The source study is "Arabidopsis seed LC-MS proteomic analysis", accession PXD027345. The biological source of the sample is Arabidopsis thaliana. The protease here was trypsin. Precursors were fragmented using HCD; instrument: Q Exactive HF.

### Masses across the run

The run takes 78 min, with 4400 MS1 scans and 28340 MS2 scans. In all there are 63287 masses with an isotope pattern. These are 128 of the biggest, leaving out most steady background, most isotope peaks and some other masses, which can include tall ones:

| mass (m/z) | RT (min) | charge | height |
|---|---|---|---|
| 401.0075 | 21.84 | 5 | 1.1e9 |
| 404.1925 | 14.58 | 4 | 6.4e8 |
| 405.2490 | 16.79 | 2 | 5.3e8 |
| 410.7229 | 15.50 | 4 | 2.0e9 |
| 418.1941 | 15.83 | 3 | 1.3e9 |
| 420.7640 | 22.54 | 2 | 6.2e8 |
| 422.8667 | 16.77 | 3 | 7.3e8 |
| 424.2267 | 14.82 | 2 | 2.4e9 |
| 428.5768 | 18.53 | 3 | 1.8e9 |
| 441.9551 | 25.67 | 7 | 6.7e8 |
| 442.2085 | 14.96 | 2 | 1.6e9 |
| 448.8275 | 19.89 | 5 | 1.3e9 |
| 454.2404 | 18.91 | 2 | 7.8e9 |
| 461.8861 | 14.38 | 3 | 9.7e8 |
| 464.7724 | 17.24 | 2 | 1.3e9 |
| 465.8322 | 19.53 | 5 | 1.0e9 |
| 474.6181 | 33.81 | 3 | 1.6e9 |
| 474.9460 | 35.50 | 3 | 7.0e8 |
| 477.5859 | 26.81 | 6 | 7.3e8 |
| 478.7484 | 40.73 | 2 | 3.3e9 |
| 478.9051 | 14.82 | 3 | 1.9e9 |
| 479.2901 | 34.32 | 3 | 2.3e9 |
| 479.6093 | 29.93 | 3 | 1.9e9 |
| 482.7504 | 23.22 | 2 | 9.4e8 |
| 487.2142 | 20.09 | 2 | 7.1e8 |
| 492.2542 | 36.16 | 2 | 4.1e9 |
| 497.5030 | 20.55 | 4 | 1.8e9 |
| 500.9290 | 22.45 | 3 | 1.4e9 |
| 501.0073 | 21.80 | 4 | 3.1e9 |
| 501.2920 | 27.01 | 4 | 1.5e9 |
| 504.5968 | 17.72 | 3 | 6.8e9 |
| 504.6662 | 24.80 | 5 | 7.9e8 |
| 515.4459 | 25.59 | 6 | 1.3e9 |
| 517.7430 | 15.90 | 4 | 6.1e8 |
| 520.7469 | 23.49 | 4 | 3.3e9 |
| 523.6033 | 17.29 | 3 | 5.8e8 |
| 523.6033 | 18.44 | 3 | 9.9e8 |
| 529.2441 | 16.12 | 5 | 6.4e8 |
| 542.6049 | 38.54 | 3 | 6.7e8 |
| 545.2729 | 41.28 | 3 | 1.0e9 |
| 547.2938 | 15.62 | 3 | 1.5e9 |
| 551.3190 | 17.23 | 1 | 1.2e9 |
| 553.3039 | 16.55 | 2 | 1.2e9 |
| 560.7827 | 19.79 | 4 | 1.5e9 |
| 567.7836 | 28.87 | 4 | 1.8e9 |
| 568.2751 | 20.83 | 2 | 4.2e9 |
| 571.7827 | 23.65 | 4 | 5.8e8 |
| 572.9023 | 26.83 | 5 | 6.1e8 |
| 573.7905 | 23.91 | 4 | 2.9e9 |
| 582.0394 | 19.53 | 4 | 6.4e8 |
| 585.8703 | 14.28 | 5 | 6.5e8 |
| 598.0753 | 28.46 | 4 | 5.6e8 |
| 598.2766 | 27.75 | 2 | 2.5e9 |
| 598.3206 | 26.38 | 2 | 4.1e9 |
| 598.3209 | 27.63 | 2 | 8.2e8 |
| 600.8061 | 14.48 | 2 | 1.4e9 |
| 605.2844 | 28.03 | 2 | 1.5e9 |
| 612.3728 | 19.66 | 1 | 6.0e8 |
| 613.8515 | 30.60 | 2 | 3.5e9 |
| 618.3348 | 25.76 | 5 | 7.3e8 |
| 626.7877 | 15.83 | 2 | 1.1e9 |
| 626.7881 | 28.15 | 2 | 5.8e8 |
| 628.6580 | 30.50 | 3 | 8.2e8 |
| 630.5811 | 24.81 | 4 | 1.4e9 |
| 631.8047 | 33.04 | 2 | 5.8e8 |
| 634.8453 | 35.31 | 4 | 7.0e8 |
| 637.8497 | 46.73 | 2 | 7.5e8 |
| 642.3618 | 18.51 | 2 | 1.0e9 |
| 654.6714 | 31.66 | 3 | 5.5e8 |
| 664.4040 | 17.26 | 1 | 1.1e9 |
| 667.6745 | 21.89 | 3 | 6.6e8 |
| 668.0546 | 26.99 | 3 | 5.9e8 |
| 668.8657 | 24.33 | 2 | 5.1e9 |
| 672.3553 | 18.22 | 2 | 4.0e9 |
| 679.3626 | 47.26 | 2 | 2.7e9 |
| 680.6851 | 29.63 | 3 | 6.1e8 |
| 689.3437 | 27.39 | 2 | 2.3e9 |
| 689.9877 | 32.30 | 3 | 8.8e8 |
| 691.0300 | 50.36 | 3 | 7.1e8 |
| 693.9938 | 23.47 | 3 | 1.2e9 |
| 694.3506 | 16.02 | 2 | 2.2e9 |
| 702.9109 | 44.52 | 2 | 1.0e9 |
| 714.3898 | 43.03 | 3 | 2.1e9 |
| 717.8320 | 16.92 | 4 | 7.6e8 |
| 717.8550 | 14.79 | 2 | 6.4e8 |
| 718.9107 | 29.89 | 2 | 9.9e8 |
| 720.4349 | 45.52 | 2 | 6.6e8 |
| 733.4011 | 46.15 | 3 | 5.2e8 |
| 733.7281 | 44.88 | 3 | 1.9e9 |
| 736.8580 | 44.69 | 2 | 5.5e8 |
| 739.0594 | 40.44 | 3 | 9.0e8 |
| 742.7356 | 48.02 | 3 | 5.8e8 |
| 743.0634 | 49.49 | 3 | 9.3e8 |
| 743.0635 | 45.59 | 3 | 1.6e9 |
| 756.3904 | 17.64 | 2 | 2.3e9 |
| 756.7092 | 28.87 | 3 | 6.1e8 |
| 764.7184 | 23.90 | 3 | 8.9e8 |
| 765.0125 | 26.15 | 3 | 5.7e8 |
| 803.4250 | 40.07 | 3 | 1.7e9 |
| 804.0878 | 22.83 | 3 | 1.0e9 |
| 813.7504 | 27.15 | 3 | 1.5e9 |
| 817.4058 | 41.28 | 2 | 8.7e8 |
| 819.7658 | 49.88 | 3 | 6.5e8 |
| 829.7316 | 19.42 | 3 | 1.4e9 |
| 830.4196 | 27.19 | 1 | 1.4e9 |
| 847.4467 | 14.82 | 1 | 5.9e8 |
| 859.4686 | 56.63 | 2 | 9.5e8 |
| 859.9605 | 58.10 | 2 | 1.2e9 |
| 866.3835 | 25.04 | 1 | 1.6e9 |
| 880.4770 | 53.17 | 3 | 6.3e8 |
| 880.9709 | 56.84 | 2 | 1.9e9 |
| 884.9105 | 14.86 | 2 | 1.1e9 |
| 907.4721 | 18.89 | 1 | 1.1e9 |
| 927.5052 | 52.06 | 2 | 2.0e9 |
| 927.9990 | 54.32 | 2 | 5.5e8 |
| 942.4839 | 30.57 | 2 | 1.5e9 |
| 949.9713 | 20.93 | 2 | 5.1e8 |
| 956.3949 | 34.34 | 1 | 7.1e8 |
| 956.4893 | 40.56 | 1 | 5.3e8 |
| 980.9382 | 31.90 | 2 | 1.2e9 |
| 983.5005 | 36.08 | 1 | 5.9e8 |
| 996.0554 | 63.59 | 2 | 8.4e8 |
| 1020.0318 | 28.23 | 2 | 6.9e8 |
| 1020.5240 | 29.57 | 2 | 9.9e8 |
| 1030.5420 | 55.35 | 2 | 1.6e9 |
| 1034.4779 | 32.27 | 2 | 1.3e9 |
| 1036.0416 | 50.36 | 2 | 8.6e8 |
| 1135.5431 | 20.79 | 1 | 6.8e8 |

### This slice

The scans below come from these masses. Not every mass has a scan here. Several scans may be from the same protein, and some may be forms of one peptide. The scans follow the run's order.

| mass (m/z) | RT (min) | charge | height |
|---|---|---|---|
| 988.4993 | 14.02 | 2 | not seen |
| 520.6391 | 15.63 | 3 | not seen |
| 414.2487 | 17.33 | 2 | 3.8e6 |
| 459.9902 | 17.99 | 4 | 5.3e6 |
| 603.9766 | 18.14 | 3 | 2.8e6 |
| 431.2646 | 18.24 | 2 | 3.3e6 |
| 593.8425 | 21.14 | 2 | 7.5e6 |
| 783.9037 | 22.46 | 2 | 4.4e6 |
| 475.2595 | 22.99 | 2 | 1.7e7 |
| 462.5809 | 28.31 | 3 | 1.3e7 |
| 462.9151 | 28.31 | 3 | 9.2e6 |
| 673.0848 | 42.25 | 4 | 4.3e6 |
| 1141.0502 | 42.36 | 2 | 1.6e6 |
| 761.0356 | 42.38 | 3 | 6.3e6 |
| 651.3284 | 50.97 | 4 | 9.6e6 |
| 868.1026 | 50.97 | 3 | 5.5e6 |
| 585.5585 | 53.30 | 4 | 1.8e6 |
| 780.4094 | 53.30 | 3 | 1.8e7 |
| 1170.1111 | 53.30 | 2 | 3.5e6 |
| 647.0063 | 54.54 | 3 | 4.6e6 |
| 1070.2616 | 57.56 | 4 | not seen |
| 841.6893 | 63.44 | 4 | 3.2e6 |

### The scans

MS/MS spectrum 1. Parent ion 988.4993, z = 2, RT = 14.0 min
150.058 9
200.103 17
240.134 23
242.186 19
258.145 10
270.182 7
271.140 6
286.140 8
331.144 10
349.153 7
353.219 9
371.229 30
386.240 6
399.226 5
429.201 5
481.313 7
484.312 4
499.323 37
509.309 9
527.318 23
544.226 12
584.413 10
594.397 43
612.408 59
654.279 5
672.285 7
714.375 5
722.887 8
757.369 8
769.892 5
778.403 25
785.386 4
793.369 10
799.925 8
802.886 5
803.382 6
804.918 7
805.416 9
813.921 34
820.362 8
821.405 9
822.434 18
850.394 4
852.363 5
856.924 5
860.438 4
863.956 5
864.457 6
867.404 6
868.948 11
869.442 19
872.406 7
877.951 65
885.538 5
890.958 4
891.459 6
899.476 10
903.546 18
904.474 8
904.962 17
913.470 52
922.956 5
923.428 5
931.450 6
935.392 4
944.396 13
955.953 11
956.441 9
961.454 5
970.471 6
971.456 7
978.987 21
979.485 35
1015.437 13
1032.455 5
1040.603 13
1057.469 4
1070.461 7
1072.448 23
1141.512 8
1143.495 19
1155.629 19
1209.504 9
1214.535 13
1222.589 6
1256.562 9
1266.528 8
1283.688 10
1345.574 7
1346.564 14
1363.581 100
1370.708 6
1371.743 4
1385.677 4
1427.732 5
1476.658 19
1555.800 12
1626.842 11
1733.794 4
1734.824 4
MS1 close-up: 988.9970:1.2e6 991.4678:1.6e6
Fragment assignments: no assignments
Candidate: no peptide assigned

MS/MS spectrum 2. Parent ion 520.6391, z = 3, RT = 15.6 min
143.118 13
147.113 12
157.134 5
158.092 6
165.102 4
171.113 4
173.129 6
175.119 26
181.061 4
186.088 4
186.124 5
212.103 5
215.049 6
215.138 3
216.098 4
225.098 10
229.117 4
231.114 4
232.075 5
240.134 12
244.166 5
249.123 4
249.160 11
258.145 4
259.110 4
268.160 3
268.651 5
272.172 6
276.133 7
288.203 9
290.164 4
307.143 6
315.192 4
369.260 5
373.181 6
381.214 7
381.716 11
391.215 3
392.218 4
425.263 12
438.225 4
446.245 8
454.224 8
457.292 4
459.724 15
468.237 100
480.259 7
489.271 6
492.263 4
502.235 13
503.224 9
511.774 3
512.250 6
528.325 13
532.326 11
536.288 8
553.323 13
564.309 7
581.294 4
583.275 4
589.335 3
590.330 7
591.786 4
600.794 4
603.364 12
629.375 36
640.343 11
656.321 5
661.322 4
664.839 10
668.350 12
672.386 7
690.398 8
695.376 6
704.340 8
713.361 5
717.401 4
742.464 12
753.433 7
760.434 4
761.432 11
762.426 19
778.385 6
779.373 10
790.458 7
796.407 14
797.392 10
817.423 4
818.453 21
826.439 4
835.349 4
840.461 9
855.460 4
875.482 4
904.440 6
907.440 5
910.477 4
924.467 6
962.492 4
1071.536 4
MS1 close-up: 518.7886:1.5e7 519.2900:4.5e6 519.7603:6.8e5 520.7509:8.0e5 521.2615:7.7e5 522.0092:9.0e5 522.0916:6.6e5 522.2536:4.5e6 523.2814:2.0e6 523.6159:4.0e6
Fragment assignments:
* 175.119 = y1+ +R
* 272.172 = y2+ +P
* 457.292 = y3+ +K[+57.0215]
* 528.325 = y4+ +A
* 629.375 = y5+ +T
* 315.192 = y5++
* 742.464 = y6+ +I
* 369.260 = b3+ +RVI
* 532.326 = b4+ +Y
* 603.364 = b5+ +A
* 690.398 = b6+ +S
* 818.453 = b7+ +Q
* 158.092 = y1-NH3+
* 672.386 = b6-H2O+
* 790.458 = a7+
Candidate: RVIYASQITAK[+57.0215]PR (prob. 75%)

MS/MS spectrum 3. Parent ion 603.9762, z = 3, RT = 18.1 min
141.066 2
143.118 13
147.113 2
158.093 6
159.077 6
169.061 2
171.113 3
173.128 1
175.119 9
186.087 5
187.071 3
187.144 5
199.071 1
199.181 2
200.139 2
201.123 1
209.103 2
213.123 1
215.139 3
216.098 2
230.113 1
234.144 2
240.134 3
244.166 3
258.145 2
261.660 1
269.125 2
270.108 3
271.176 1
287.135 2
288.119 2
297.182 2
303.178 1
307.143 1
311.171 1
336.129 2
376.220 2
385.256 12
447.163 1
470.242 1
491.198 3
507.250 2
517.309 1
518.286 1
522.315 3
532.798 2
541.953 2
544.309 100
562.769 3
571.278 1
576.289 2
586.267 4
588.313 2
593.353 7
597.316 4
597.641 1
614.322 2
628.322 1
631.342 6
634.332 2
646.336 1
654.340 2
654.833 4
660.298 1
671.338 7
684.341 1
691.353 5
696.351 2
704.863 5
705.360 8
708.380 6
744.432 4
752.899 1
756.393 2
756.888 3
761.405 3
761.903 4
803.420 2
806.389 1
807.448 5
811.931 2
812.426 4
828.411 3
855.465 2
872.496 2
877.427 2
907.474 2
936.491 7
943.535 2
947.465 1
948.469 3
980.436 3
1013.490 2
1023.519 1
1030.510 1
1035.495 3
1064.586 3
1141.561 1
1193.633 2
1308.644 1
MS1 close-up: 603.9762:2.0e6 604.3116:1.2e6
Fragment assignments:
* 175.119 = y1+ +R
* 385.256 = y3+ +PI
* 522.315 = y4+ +H
* 261.660 = y4++
* 593.353 = y5+ +A
* 297.182 = y5++
* 708.380 = y6+ +D
* 807.448 = y7+ +V
* 936.491 = y8+ +E
* 1064.586 = y9+ +K
* 532.798 = y9++
* 1193.633 = y10+ +E
* 597.316 = y10++
* 654.833 = y11++ +N[+0.9840]
* 705.360 = y12++ +T
* 761.903 = y13++ +L
* 812.426 = y14++ +T
* 541.953 = y14+++
* 186.087 = b2+ +NA
* 287.135 = b3+ +T
* 271.176 = y2-NH3+
* 691.353 = y6-NH3+
* 588.313 = y10-H2O++
* 696.351 = y12-H2O++
* 752.899 = y13-H2O++
* 803.420 = y14-H2O++
* 169.061 = b2-NH3+
* 269.125 = b3-H2O+
* 270.108 = b3-NH3+
* 158.093 = a2+
* 597.641 = p-H2O+++
Candidate: NATLTN[+0.9840]EKEVDAHPIR at M+1 (prob. 85%)

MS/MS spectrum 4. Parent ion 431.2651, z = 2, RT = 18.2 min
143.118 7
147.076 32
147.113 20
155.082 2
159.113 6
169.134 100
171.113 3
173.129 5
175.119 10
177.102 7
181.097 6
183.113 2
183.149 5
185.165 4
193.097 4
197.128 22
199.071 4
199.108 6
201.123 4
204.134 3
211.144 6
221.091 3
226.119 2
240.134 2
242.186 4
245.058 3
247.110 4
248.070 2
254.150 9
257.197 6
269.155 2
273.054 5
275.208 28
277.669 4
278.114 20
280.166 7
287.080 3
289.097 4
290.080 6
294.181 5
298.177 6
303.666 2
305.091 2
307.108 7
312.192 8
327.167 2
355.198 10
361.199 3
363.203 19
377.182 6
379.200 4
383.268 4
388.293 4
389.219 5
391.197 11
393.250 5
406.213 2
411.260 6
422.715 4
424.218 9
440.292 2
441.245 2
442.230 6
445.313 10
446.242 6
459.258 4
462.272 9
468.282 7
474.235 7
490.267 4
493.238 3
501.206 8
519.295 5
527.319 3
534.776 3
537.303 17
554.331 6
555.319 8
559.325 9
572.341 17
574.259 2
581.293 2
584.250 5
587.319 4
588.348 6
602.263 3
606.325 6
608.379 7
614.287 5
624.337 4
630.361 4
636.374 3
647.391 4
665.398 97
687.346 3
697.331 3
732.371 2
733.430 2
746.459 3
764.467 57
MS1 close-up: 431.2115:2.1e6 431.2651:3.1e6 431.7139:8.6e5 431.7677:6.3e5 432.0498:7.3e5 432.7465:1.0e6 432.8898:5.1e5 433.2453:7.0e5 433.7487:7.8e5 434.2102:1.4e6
Fragment assignments:
* 147.113 = y1+ +K
* 275.208 = y2+ +K
* 221.091 = b2+ +YG
* 278.114 = b3+ +G
* 391.197 = b4+ +L
* 490.267 = b5+ +V
* 587.319 = b6+ +P
* 257.197 = y2-H2O+
* 193.097 = a2+
* 363.203 = a4+
* 462.272 = a5+
* 559.325 = a6+
Candidate: YGGLVPKK (prob. 55%)

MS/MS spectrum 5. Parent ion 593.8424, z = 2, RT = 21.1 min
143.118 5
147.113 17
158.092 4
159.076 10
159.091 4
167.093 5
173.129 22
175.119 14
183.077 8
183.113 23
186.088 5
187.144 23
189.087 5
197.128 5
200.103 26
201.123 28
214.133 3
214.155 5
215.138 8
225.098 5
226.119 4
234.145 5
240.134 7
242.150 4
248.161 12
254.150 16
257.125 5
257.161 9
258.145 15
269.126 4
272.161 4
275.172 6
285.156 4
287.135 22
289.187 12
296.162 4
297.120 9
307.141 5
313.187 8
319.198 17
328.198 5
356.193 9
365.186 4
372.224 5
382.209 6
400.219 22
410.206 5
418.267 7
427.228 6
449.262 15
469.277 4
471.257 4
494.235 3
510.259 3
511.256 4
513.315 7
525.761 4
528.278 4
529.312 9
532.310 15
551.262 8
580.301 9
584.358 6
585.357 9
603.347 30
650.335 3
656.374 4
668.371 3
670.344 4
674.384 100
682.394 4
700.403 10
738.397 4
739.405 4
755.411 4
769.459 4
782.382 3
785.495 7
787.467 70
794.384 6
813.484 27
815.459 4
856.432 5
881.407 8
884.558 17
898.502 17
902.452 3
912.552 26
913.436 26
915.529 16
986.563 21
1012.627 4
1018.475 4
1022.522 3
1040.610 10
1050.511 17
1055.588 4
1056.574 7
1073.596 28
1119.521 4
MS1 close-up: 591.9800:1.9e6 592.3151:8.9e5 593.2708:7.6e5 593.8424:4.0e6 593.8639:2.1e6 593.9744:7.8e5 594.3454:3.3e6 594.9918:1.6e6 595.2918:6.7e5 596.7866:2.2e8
Fragment assignments:
* 147.113 = y1+ +K
* 248.161 = y2+ +T
* 319.198 = y3+ +A
* 418.267 = y4+ +V
* 532.310 = y5+ +N
* 603.347 = y6+ +A
* 674.384 = y7+ +A
* 787.467 = y8+ +I
* 915.529 = y9+ +Q
* 986.563 = y10+ +A
* 1073.596 = y11+ +S
* 201.123 = b2+ +IS
* 272.161 = b3+ +A
* 400.219 = b4+ +Q
* 656.374 = y7-H2O+
* 769.459 = y8-H2O+
* 898.502 = y9-NH3+
* 449.262 = y9-H2O++
* 1055.588 = y11-H2O+
* 1056.574 = y11-NH3+
* 183.113 = b2-H2O+
* 254.150 = b3-H2O+
* 382.209 = b4-H2O+
* 173.129 = a2+
* 372.224 = a4+
* 158.092 = AN-CO internal
* 159.076 = SA internal
* 186.088 = AN internal
* 200.103 = AQ internal
* 214.155 = QI-CO internal
* 242.150 = QI internal
* 257.125 = AAN internal
* 269.126 = SAQ-H2O internal
* 285.156 = ANV internal
* 287.135 = SAQ internal
* 313.187 = AQI internal
* 356.193 = AANV internal
Candidate: ISAQIAANVATK (prob. 99%)
Apparently also in the isolation window: IRELTSLVQK (2+, m/z 593.87): y2+ 275.172, b6+ 700.403, b7+ 813.484, b8+ 912.552, b9+ 1040.610

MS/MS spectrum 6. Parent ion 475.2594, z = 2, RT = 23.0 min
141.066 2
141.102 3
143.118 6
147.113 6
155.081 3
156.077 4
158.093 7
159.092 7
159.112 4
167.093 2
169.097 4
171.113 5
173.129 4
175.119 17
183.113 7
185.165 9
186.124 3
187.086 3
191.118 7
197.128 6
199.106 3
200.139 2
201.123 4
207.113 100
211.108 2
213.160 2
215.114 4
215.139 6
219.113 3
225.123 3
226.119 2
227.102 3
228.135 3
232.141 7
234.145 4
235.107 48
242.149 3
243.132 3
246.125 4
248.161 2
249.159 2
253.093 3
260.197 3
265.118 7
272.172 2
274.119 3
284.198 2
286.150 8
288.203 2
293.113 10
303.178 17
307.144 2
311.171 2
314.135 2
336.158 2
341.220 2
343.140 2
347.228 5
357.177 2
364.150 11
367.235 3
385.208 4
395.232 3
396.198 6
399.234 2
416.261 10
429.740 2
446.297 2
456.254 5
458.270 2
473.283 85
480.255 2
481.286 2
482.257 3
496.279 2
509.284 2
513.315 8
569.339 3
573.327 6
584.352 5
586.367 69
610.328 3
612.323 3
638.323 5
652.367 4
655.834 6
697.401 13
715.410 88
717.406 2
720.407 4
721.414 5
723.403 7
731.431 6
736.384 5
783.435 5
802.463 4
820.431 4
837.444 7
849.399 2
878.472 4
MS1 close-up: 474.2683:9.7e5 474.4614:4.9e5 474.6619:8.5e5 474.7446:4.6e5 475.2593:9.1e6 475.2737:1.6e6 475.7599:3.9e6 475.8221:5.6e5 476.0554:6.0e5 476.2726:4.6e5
Fragment assignments:
* 175.119 = y1+ +R
* 232.141 = y2+ +G
* 303.178 = y3+ +A
* 416.261 = y4+ +L
* 473.283 = y5+ +G
* 586.367 = y6+ +L
* 715.410 = y7+ +E
* 878.472 = y8+ +Y
* 235.107 = b2+ +AY
* 364.150 = b3+ +E
* 158.093 = y1-NH3+
* 215.114 = y2-NH3+
* 286.150 = y3-NH3+
* 399.234 = y4-NH3+
* 456.254 = y5-NH3+
* 569.339 = y6-NH3+
* 697.401 = y7-H2O+
* 207.113 = a2+
* 336.158 = a3+
* 143.118 = LG-CO internal
* 171.113 = LG internal
* 215.139 = EL-CO internal
* 225.123 = EL-H2O internal
* 242.149 = GLA internal
* 243.132 = EL internal
* 265.118 = YE-CO internal
* 284.198 = LGL internal
* 293.113 = YE internal
Candidate: AYELGLAGR (prob. 99%)

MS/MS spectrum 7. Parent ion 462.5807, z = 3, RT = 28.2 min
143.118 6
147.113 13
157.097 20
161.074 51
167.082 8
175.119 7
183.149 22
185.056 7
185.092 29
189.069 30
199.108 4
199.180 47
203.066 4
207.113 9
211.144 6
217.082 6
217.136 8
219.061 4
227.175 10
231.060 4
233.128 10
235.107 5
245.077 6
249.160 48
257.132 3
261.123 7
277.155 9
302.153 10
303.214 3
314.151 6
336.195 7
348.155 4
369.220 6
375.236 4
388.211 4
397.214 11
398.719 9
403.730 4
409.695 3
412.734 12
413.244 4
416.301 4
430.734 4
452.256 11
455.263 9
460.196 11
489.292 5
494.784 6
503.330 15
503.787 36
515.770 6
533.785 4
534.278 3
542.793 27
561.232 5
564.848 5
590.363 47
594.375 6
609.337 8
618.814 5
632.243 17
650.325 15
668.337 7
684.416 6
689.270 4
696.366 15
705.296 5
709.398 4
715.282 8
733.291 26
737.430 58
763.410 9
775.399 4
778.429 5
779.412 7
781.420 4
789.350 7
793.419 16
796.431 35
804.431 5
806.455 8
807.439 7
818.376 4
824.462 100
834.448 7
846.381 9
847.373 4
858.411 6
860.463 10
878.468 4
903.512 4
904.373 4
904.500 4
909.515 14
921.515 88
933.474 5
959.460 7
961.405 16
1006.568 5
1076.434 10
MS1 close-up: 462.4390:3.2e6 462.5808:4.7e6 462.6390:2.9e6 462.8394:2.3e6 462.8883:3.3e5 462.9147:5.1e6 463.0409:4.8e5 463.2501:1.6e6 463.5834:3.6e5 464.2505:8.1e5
Fragment assignments:
* 147.113 = y1+ +K
* 303.214 = y2+ +R
* 416.301 = y3+ +I
* 503.330 = y4+ +S
* 590.363 = y5+ +S
* 737.430 = y6+ +F
* 369.220 = y6++
* 824.462 = y7+ +S
* 412.734 = y7++
* 921.515 = y8+ +P
* 542.793 = y9++ +Y
* 189.069 = b2+ +GM
* 302.153 = b3+ +I
* 806.455 = y7-H2O+
* 807.439 = y7-NH3+
* 403.730 = y7-H2O++
* 903.512 = y8-H2O+
* 452.256 = y8-H2O++
* 533.785 = y9-H2O++
* 534.278 = y9-NH3++
* 161.074 = a2+
* 157.097 = PS-CO internal
* 167.082 = PS-H2O internal
* 185.092 = PS internal
* 207.113 = SF-CO internal
* 233.128 = YP-CO internal
* 235.107 = SF internal
* 249.160 = IY-CO internal
* 261.123 = YP internal
* 277.155 = IY internal
* 348.155 = YPS internal
Candidate: GMIYPSFSSIRK (prob. 99%)

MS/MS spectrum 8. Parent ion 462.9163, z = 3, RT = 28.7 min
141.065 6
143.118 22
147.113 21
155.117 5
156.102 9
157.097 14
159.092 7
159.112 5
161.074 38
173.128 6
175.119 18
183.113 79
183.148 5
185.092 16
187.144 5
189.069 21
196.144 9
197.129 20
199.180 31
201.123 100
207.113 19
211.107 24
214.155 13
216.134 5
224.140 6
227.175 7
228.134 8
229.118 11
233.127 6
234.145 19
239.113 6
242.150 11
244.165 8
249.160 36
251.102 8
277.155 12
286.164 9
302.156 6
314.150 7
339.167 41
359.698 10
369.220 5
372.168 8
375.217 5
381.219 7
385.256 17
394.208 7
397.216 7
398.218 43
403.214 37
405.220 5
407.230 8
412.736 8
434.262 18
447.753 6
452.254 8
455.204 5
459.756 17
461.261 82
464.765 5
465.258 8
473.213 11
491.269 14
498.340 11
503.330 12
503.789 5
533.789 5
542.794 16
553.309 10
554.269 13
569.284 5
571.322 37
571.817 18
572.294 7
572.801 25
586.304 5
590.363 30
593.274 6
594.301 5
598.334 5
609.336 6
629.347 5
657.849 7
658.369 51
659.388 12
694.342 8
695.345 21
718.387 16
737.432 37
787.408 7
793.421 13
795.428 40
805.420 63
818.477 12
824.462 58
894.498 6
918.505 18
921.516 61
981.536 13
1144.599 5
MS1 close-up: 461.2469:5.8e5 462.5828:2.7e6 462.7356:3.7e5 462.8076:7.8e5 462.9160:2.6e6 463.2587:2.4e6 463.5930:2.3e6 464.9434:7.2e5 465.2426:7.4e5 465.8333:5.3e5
Fragment assignments:
* 147.113 = y1+ +K
* 503.330 = y4+ +SIR
* 590.363 = y5+ +S
* 737.432 = y6+ +F
* 369.220 = y6++
* 824.462 = y7+ +S
* 412.736 = y7++
* 921.516 = y8+ +P
* 461.261 = y8++
* 542.794 = y9++ +Y
* 189.069 = b2+ +GM
* 302.156 = b3+ +I
* 452.254 = y8-H2O++
* 533.789 = y9-H2O++
* 161.074 = a2+
Candidate: GMIYPSFSSIRK at M+1 (prob. 99%)

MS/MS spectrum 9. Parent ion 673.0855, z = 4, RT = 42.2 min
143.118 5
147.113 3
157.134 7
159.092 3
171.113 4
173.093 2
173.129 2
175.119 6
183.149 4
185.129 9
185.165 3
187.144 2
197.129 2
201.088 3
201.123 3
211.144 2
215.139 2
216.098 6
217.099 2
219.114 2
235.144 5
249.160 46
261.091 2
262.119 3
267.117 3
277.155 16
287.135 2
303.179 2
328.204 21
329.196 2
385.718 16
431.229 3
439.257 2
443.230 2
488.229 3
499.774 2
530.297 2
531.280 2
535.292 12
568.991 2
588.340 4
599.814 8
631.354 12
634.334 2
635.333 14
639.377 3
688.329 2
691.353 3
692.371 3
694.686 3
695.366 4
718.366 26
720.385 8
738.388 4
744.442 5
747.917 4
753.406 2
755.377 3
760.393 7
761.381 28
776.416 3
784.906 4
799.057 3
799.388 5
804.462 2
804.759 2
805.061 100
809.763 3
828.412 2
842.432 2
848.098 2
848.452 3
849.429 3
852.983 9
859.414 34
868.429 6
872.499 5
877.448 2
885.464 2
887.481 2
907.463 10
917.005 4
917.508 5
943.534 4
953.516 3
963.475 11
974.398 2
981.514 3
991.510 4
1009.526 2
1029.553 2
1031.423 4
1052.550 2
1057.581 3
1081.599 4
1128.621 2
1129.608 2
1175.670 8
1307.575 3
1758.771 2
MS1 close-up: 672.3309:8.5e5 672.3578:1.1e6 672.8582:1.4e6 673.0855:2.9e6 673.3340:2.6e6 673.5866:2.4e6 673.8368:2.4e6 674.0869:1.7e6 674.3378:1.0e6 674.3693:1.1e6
Fragment assignments:
* 175.119 = y1+ +R
* 329.196 = y3+ +GP
* 328.204 = y6++ +GRI
* 385.718 = y7++ +D
* 885.464 = y8+ +D
* 443.230 = y8++
* 499.774 = y9++ +I
* 535.292 = y10++ +A
* 599.814 = y11++ +E
* 635.333 = y12++ +A
* 720.385 = y14++ +GL
* 784.906 = y15++ +E
* 849.429 = y16++ +E
* 963.475 = y18++ +PM
* 694.686 = y19+++ +R
* 718.366 = y20+++ +A
* 761.381 = y21+++ +E
* 805.061 = y22+++ +M
* 859.414 = y23+++ +Y
* 277.155 = b2+ +LY
* 1307.575 = b11+
* 753.406 = y7-NH3+
* 868.429 = y8-NH3+
* 981.514 = y9-NH3+
* 1052.550 = y10-NH3+
* 488.229 = b8-NH3++
* 249.160 = a2+
* 143.118 = GL-CO internal
* 157.134 = LA-CO internal
* 171.113 = GL internal
* 173.093 = EA-CO internal
* 185.129 = LA internal
* 201.088 = EA internal
* 261.091 = ME internal
Candidate: LYMEARPMEEGLAEAIDDGRIGPR (prob. 99%)
Apparently also in the isolation window: TNANAQINTLAGR (2+, m/z 672.35): b2+ 216.098, b3+ 287.135, y3+ 303.179, y6+ 631.354, y7+ 744.442, y8+ 872.499, y9+ 943.534, y10+ 1057.581, y11+ 1128.621

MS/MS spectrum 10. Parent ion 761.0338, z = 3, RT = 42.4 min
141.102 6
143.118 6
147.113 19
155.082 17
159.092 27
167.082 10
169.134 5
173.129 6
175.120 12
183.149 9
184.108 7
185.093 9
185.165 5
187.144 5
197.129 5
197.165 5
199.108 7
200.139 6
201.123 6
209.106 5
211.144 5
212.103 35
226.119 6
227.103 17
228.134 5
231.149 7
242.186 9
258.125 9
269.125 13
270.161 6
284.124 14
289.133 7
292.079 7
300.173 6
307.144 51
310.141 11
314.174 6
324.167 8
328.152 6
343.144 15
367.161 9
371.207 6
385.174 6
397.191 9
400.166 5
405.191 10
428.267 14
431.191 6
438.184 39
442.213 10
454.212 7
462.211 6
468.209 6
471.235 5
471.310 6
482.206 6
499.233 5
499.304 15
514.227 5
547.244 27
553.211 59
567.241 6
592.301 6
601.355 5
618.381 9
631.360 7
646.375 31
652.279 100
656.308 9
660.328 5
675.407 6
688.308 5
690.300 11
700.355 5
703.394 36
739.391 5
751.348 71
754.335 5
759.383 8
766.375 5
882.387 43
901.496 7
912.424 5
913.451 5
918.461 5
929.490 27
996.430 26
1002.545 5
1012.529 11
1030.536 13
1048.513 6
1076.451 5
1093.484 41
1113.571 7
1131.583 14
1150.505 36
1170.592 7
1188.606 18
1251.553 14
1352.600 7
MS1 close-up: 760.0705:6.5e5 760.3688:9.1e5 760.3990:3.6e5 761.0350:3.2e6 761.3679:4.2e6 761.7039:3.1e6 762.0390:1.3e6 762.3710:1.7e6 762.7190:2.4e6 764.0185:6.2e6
Fragment assignments:
* 147.113 = y1+ +K
* 307.144 = y2+ +C[+57.0215]
* 438.184 = y3+ +M
* 553.211 = y4+ +D
* 652.279 = y5+ +V
* 751.348 = y6+ +V
* 882.387 = y7+ +M
* 996.430 = y8+ +N
* 1093.484 = y9+ +P
* 547.244 = y9++
* 1150.505 = y10+ +G
* 1251.553 = y11+ +T
* 1352.600 = y12+ +T
* 242.186 = b2+ +KI
* 428.267 = b3+ +W
* 499.304 = b4+ +A
* 646.375 = b5+ +F
* 703.394 = b6+ +G
* 929.490 = b8+ +PE
* 1030.536 = b9+ +T
* 1131.583 = b10+ +T
* 1188.606 = b11+ +G
* 700.355 = b13++ +PN
* 289.133 = y2-H2O+
* 1076.451 = y9-NH3+
* 567.241 = y10-NH3++
* 1012.529 = b9-H2O+
* 1113.571 = b10-H2O+
* 1170.592 = b11-H2O+
* 913.451 = b17-H2O++
* 471.310 = a4+
* 618.381 = a5+
* 901.496 = a8+
* 1002.545 = a9+
* 155.082 = GP internal
* 184.108 = PN-CO internal
* 199.108 = PE-CO internal
* 212.103 = PN internal
* 227.103 = PE internal
* 258.125 = WA internal
* 269.125 = GPN internal
* 284.124 = GPE internal
* 292.079 = MC[+57.0215] internal
* 300.173 = IW internal
* 310.141 = PET-H2O internal
* 314.174 = VVD internal
* 328.152 = PET internal
* 343.144 = PNM internal
* 371.207 = IWA internal
* 385.174 = GPET internal
* 400.166 = GPNM internal
* 405.191 = WAF internal
* 431.191 = FGPE internal
* 442.213 = PNMV internal
* 462.211 = WAFG internal
* 656.308 = PNMVVD internal
* 159.092 = imm(W)
Candidate: KIWAFGPETTGPNMVVDMC[+57.0215]K (prob. 99%)

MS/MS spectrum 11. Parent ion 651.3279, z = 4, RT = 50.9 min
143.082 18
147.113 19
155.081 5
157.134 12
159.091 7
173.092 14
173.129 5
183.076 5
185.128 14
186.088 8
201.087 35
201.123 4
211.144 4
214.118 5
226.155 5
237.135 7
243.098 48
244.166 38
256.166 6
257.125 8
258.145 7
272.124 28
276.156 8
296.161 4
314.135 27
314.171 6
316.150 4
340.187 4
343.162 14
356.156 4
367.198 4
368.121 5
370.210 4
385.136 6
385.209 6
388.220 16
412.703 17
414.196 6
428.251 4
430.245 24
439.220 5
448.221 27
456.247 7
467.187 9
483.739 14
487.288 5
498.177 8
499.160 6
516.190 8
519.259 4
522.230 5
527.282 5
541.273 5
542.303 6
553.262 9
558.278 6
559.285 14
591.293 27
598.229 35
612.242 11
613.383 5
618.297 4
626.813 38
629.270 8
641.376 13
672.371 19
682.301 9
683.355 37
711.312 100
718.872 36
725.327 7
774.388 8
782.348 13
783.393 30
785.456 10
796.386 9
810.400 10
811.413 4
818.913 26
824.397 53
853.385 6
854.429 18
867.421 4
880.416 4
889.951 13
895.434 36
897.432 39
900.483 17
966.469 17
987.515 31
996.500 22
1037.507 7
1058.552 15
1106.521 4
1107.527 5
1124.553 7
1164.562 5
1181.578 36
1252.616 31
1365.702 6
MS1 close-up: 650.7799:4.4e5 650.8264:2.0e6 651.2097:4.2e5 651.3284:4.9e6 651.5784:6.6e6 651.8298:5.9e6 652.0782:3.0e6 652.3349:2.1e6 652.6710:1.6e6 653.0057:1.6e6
Fragment assignments:
* 147.113 = y1+ +K
* 276.156 = y2+ +E
* 439.220 = y3+ +Y
* 553.262 = y4+ +N
* 682.301 = y5+ +E
* 810.400 = y6+ +K
* 897.432 = y7+ +S
* 996.500 = y8+ +V
* 1124.553 = y9+ +Q
* 1181.578 = y10+ +G
* 591.293 = y10++
* 1252.616 = y11+ +A
* 626.813 = y11++
* 1365.702 = y12+ +L
* 683.355 = y12++
* 718.872 = y13++ +A
* 783.393 = y14++ +E
* 818.913 = y15++ +A
* 854.429 = y16++ +A
* 889.951 = y17++ +A
* 237.135 = b2+ +VH
* 467.187 = b4+ +DD
* 598.229 = b5+ +M
* 711.312 = b6+ +L
* 356.156 = b6++
* 824.397 = b7+ +L
* 412.703 = b7++
* 895.434 = b8+ +A
* 448.221 = b8++
* 966.469 = b9+ +A
* 483.739 = b9++
* 1037.507 = b10+ +A
* 519.259 = b10++
* 258.145 = y2-H2O+
* 1107.527 = y9-NH3+
* 1164.562 = y10-NH3+
* 618.297 = y11-NH3++
* 774.388 = y14-H2O++
* 143.082 = AA internal
* 157.134 = LA-CO internal
* 173.092 = AE-CO internal
* 183.076 = AE-H2O internal
* 185.128 = LA internal
* 186.088 = GQ internal
* 201.087 = AE internal
* 214.118 = AAA internal
* 256.166 = LAA internal
* 257.125 = AGQ internal
* 272.124 = AAE internal
* 296.161 = EAL-H2O internal
* 314.171 = EAL internal
* 343.162 = AAAE internal
* 368.121 = HDD internal
* 370.210 = LAGQ internal
* 385.209 = AEAL internal
* 499.160 = HDDM internal
Candidate: VHDDMLLAAAEALAGQVSKENYEK (prob. 99%)

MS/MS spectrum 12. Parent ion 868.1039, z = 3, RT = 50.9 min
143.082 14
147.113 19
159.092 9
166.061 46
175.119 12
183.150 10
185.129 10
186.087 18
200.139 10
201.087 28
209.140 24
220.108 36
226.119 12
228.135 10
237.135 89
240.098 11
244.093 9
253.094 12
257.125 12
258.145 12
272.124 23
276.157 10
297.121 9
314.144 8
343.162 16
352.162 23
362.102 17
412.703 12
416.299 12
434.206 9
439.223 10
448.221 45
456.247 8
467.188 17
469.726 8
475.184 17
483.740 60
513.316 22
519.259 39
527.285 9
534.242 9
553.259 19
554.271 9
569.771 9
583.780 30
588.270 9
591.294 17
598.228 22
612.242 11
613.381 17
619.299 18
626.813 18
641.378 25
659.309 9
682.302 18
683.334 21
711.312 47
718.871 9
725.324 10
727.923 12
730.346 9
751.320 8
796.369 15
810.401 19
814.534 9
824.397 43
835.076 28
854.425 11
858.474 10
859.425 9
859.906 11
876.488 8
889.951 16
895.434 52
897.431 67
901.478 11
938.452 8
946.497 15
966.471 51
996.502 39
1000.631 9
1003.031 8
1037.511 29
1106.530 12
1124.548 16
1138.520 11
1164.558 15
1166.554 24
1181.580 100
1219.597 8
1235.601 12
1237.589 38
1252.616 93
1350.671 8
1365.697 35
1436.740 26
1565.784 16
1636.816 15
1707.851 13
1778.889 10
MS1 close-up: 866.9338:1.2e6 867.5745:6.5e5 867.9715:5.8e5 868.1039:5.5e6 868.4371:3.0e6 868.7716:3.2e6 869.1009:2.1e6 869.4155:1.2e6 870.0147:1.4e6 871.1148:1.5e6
The same neutral mass as scan 11, at another charge and at about the same time. The peaks in common include scan 11's y10+, y10++, y11+, y11++, y12+, y13++, y16++ and y17++.
Fragment assignments:
* 147.113 = y1+ +K
* 276.157 = y2+ +E
* 439.223 = y3+ +Y
* 553.259 = y4+ +N
* 682.302 = y5+ +E
* 810.401 = y6+ +K
* 897.431 = y7+ +S
* 996.502 = y8+ +V
* 1124.548 = y9+ +Q
* 1181.580 = y10+ +G
* 591.294 = y10++
* 1252.616 = y11+ +A
* 626.813 = y11++
* 1365.697 = y12+ +L
* 1436.740 = y13+ +A
* 718.871 = y13++
* 1565.784 = y14+ +E
* 1636.816 = y15+ +A
* 1707.851 = y16+ +A
* 854.425 = y16++
* 1778.889 = y17+ +A
* 889.951 = y17++
* 946.497 = y18++ +L
* 1003.031 = y19++ +L
* 835.076 = y23+++
* 237.135 = b2+ +VH
* 352.162 = b3+ +D
* 467.188 = b4+ +D
* 598.228 = b5+ +M
* 711.312 = b6+ +L
* 824.397 = b7+ +L
* 412.703 = b7++
* 895.434 = b8+ +A
* 448.221 = b8++
* 966.471 = b9+ +A
* 483.740 = b9++
* 1037.511 = b10+ +A
* 519.259 = b10++
* 1166.554 = b11+ +E
* 583.780 = b11++
* 1237.589 = b12+ +A
* 619.299 = b12++
* 1350.671 = b13+ +L
* 258.145 = y2-H2O+
* 554.271 = y9-NH3++
* 1164.558 = y10-NH3+
* 1235.601 = y11-NH3+
* 209.140 = a2+
* 143.082 = AA internal
* 185.129 = LA internal
* 186.087 = GQ internal
* 200.139 = QV-CO internal
* 201.087 = AE internal
* 228.135 = QV internal
* 244.093 = EN internal
* 253.094 = HD internal
* 257.125 = AGQ internal
* 272.124 = AAE internal
* 343.162 = AAAE internal
* 362.102 = DDM internal
* 475.184 = DDML internal
Candidate: VHDDMLLAAAEALAGQVSKENYEK (prob. 99%)

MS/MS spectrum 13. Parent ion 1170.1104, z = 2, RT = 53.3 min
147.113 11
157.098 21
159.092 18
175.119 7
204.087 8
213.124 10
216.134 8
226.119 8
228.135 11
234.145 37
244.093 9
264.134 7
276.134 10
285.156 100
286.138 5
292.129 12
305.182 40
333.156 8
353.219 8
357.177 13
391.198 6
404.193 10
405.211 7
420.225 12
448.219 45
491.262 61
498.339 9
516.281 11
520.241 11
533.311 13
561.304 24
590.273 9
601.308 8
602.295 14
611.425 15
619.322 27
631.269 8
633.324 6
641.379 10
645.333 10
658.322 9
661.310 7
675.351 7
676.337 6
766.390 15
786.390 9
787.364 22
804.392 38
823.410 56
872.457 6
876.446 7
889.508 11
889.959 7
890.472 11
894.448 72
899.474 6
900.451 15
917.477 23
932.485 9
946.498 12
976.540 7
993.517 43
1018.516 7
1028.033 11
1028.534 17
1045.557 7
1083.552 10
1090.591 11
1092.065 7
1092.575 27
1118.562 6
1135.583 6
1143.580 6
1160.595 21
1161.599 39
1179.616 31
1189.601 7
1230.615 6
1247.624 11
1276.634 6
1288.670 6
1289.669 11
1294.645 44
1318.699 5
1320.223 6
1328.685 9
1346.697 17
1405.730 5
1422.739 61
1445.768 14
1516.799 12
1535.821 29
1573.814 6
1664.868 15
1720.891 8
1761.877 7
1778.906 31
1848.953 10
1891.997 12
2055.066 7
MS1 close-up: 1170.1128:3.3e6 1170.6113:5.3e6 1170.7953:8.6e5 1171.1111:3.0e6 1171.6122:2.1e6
Fragment assignments:
* 147.113 = y1+ +K
* 234.145 = y2+ +S
* 305.182 = y3+ +A
* 491.262 = y4+ +W
* 619.322 = y5+ +Q
* 766.390 = y6+ +F
* 823.410 = y7+ +G
* 894.448 = y8+ +A
* 993.517 = y9+ +V
* 1092.575 = y10+ +V
* 1179.616 = y11+ +S
* 1294.645 = y12+ +D
* 1422.739 = y13+ +K
* 1535.821 = y14+ +I
* 1664.868 = y15+ +E
* 1778.906 = y16+ +N
* 889.959 = y16++
* 1891.997 = y17+ +L
* 946.498 = y17++
* 2055.066 = y18+ +Y
* 1028.033 = y18++
* 1092.065 = y19++ +Q
* 157.098 = b2+ +GV
* 285.156 = b3+ +Q
* 448.219 = b4+ +Y
* 561.304 = b5+ +L
* 675.351 = b6+ +N
* 804.392 = b7+ +E
* 917.477 = b8+ +I
* 1160.595 = b10+ +KD
* 1247.624 = b11+ +S
* 1346.697 = b12+ +V
* 1445.768 = b13+ +V
* 1516.799 = b14+ +A
* 1573.814 = b15+ +G
* 1720.891 = b16+ +F
* 1848.953 = b17+ +Q
* 216.134 = y2-H2O+
* 601.308 = y5-H2O+
* 602.295 = y5-NH3+
* 1276.634 = y12-H2O+
* 1761.877 = y16-NH3+
* 1083.552 = y19-NH3++
* 658.322 = b6-NH3+
* 787.364 = b7-NH3+
* 900.451 = b8-NH3+
* 1028.534 = b9-NH3+
* 1143.580 = b10-NH3+
* 1328.685 = b12-H2O+
* 420.225 = a4+
* 533.311 = a5+
* 1318.699 = a12+
* 1161.599 = p-NH3++
* 228.135 = VQ internal
* 244.093 = NE internal
* 264.134 = QY-CO internal
* 276.134 = FQ internal
* 292.129 = QY internal
* 333.156 = GFQ internal
* 357.177 = LNE internal
* 391.198 = VQY internal
* 404.193 = AGFQ internal
* 405.211 = QYL internal
* 520.241 = YLNE internal
* 159.092 = imm(W)
Candidate: GVQYLNEIKDSVVAGFQWASK (prob. 99%)

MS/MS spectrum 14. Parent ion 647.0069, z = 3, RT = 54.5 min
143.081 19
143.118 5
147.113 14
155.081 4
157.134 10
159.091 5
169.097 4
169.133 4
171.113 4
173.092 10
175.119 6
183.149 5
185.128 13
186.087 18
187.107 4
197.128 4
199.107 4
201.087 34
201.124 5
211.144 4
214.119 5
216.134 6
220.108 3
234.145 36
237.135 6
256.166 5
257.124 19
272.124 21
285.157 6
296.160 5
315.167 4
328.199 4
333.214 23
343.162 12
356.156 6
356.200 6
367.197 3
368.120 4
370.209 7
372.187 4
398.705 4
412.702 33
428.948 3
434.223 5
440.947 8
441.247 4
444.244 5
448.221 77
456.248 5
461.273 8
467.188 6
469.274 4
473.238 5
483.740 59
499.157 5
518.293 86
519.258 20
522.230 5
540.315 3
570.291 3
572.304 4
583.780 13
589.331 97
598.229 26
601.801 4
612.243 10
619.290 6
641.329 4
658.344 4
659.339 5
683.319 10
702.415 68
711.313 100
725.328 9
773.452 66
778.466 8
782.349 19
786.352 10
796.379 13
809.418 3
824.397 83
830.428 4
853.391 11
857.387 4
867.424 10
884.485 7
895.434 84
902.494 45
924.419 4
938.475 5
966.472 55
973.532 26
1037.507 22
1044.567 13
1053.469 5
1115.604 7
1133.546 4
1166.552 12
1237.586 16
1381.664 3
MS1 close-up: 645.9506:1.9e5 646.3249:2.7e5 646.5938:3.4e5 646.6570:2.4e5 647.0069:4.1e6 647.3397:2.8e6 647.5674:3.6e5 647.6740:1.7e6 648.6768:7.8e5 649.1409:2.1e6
Against scan 11, the neutral mass is about 663.28 Da lighter. Recurring here: scan 11's b7++, b8+, b8++, b9+, b9++, b10+, b10++ and y1+. Shifted by that mass: scan 11's y7+ to 234.145 (y2+ here), y8+ to 333.214 (y3+ here), y9+ to 461.273 (y4+ here), y10+ to 518.293 (y5+ here), y11+ to 589.331 (y6+ here).
Fragment assignments:
* 147.113 = y1+ +K
* 234.145 = y2+ +S
* 333.214 = y3+ +V
* 461.273 = y4+ +Q
* 518.293 = y5+ +G
* 589.331 = y6+ +A
* 702.415 = y7+ +L
* 773.452 = y8+ +A
* 902.494 = y9+ +E
* 973.532 = y10+ +A
* 1044.567 = y11+ +A
* 1115.604 = y12+ +A
* 237.135 = b2+ +VH
* 467.188 = b4+ +DD
* 598.229 = b5+ +M
* 711.313 = b6+ +L
* 824.397 = b7+ +L
* 412.702 = b7++
* 895.434 = b8+ +A
* 448.221 = b8++
* 966.472 = b9+ +A
* 483.740 = b9++
* 1037.507 = b10+ +A
* 519.258 = b10++
* 1166.552 = b11+ +E
* 583.780 = b11++
* 1237.586 = b12+ +A
* 216.134 = y2-H2O+
* 444.244 = y4-NH3+
* 572.304 = y6-NH3+
* 884.485 = y9-H2O+
* 683.319 = a6+
* 938.475 = a9+
* 641.329 = p-NH3+++
* 143.081 = AA internal
* 157.134 = LA-CO internal
* 169.097 = VS-H2O internal
* 173.092 = AE-CO internal
* 185.128 = LA internal
* 186.087 = GQ internal
* 187.107 = VS internal
* 201.087 = AE internal
* 214.119 = AAA internal
* 256.166 = LAA internal
* 257.124 = AGQ internal
* 272.124 = AAE internal
* 285.157 = GQV internal
* 315.167 = QVS internal
* 343.162 = AAAE internal
* 368.120 = HDD internal
* 370.209 = LAGQ internal
* 372.187 = GQVS internal
* 499.157 = HDDM internal
Candidate: VHDDMLLAAAEALAGQVSK (prob. 99%)

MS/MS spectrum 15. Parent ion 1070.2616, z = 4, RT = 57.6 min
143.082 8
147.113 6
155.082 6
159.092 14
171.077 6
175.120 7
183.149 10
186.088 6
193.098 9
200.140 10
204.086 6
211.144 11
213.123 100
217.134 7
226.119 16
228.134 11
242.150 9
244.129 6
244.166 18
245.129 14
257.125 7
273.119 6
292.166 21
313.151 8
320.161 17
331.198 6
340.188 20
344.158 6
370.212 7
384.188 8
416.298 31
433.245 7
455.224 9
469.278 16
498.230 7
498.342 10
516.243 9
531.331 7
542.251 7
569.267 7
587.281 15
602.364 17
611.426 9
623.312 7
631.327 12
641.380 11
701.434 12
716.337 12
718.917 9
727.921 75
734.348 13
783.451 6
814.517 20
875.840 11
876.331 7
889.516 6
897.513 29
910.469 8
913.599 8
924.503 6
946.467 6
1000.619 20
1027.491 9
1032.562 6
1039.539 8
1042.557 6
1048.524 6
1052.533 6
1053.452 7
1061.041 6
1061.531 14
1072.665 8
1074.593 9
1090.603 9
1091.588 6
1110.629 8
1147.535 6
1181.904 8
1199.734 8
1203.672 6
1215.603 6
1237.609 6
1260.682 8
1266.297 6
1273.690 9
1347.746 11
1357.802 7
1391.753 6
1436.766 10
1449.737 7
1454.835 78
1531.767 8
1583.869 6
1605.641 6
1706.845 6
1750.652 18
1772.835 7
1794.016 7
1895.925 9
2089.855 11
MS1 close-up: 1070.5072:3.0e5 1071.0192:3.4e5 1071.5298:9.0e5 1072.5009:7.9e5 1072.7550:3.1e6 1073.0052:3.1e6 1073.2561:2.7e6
Fragment assignments:
* 147.113 = y1+ +K
* 416.298 = y3+ +IR
* 531.331 = y4+ +D
* 602.364 = y5+ +A
* 701.434 = y6+ +V
* 814.517 = y7+ +L
* 913.599 = y8+ +V
* 1000.619 = y9+ +S
* 1357.802 = y13+
* 1454.835 = y14+ +P
* 727.921 = y14++
* 1583.869 = y15+ +E
* 1794.016 = y17+ +PL
* 897.513 = y17++
* 1237.609 = y23++
* 1181.904 = y31+++
* 143.082 = b2+ +AA
* 244.129 = b3+ +T
* 516.243 = b6+ +SGQ
* 587.281 = b7+ +A
* 734.348 = b8+ +F
* 200.140 = y3-NH3++
* 718.917 = y14-H2O++
* 783.451 = y15-H2O++
* 226.119 = b3-H2O+
* 313.151 = b4-H2O+
* 498.230 = b6-H2O+
* 569.267 = b7-H2O+
* 716.337 = b8-H2O+
* 155.082 = PG internal
* 183.149 = PL-CO internal
* 186.088 = GQ internal
* 211.144 = PL internal
* 217.134 = FP-CO internal
* 245.129 = FP internal
* 257.125 = GQA internal
* 273.119 = SGQ internal
* 340.188 = PLE internal
* 344.158 = SGQA internal
* 384.188 = PGTQ internal
* 455.224 = PGTQA internal
* 159.092 = imm(W)
Candidate: AATSGQAFPQC[+57.0215]VFDHWEMMSSDPLEPGTQASVLVADIRK at M+1 (prob. 85%); alternatively AATSGQAFPQ[+0.9840]C[+57.0215]VFDHWEMMSSDPLEPGTQASVLVADIRK (prob. 15%)
The extra dalton could be deamidation or an isotope peak.

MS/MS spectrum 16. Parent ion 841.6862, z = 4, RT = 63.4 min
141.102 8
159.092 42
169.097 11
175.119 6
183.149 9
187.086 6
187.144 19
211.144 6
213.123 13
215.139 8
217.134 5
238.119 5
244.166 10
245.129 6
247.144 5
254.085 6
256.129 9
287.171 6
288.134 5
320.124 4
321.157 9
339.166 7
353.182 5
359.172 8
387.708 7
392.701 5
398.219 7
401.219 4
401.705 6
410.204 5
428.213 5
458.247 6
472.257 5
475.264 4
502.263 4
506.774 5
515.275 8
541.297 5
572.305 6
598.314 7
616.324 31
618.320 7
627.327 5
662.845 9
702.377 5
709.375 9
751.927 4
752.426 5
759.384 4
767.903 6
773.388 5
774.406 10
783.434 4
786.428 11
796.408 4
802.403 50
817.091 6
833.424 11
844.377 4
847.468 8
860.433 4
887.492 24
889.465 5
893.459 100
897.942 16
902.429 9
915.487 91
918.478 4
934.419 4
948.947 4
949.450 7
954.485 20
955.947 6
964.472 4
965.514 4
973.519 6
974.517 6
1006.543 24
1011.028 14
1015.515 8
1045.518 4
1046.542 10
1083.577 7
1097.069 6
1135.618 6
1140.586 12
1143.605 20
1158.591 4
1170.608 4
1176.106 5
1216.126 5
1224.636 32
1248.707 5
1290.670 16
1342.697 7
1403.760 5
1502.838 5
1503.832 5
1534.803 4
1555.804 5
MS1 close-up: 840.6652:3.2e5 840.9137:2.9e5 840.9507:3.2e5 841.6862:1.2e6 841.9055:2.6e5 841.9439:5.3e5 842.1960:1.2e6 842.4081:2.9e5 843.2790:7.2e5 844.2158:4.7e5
Fragment assignments:
* 175.119 = y1+ +R
* 475.264 = y4+ +TAQ
* 709.375 = y6+ +PH
* 796.408 = y7+ +S
* 893.459 = y8+ +P
* 1006.543 = y9+ +L
* 1143.605 = y10+ +H
* 572.305 = y10++
* 1290.670 = y11+ +F
* 1403.760 = y12+ +I
* 702.377 = y12++
* 1534.803 = y13+ +M
* 767.903 = y13++
* 833.424 = y14++ +M
* 897.942 = y15++ +E
* 954.485 = y16++ +L
* 1011.028 = y17++ +L
* 1046.542 = y18++ +A
* 1097.069 = y19++ +T
* 1140.586 = y20++ +S
* 1176.106 = y21++ +A
* 1224.636 = y22++ +P
* 515.275 = b4+
* 616.324 = b5+ +T
* 802.403 = b6+ +W
* 401.705 = b6++
* 915.487 = b7+ +L
* 458.247 = b7++
* 506.774 = b8++ +P
* 1083.577 = b9+ +A
* 1170.608 = b10+ +S
* 1342.697 = b12+ +TA
* 759.384 = y13-NH3++
* 1216.126 = y22-NH3++
* 598.314 = b5-H2O+
* 392.701 = b6-H2O++
* 627.327 = b11-H2O++
* 662.845 = b12-H2O++
* 774.406 = a6+
* 887.492 = a7+
* 141.102 = PA-CO internal
* 169.097 = PA internal
* 183.149 = LP-CO internal
* 211.144 = LP internal
* 238.119 = PAS-H2O internal
* 256.129 = PAS internal
* 288.134 = TW internal
* 359.172 = VMQ internal
* 398.219 = IFH internal
* 401.219 = TWL internal
* 428.213 = PASTA internal
* 541.297 = PASTAL internal
* 159.092 = imm(W)
Candidate: RVMQTWLPASTALLEMMIFHLPSPHTAQR at M+1 (prob. 99%)

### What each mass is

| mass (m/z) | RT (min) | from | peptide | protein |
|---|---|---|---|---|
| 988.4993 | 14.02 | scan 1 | not assigned | - |
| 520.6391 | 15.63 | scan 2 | RVIYASQITAK[+57.0215]PR (uncertain) | LOS1, if the peptide is right |
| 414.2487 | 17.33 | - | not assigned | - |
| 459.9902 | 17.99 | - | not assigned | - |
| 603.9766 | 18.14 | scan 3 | NATLTN[+0.9840]EKEVDAHPIR at M+1 | LOS1 |
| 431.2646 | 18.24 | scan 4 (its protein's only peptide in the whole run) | YGGLVPKK (uncertain) | cAMP-regulated phosphoprotein 19-related protein (F4JLP3), if the peptide is right (rests on one peptide) |
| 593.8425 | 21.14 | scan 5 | ISAQIAANVATK | NADP-ME1 |
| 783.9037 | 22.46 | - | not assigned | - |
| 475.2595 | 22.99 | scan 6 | AYELGLAGR | NADP-ME1 |
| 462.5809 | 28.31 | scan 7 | GMIYPSFSSIRK | NADP-ME1 |
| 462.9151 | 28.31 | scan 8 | GMIYPSFSSIRK at M+1 | NADP-ME1 |
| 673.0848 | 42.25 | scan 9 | LYMEARPMEEGLAEAIDDGRIGPR | LOS1 |
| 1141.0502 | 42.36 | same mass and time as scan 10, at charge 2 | KIWAFGPETTGPNMVVDMC[+57.0215]K | LOS1 |
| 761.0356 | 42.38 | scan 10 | KIWAFGPETTGPNMVVDMC[+57.0215]K | LOS1 |
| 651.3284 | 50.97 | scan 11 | VHDDMLLAAAEALAGQVSKENYEK | NADP-ME1 |
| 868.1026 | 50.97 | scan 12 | VHDDMLLAAAEALAGQVSKENYEK | NADP-ME1 |
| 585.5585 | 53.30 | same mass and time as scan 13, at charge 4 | GVQYLNEIKDSVVAGFQWASK | LOS1 |
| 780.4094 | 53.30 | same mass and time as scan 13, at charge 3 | GVQYLNEIKDSVVAGFQWASK | LOS1 |
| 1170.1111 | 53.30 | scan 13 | GVQYLNEIKDSVVAGFQWASK | LOS1 |
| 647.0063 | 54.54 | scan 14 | VHDDMLLAAAEALAGQVSK | NADP-ME1 |
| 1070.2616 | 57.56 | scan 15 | AATSGQAFPQC[+57.0215]VFDHWEMMSSDPLEPGTQASVLVADIRK at M+1 | LOS1 |
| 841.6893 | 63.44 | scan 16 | RVMQTWLPASTALLEMMIFHLPSPHTAQR at M+1 | LOS1 |

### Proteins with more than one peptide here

- Scans 3, 9, 10, 13, 15 and 16: 6 peptides of Elongation factor 2 (LOS1, Q9ASR1). These scans cover residues 320-348, 464-479, 587-610, 633-673 and 787-825 of its 843 residues. Scan 2 may belong here too.
- Scans 5, 6, 7, 8, 11, 12 and 14: 5 peptides of NADP-dependent malic enzyme 1 (NADP-ME1, O82191). These scans cover residues 501-557 of its 581 residues.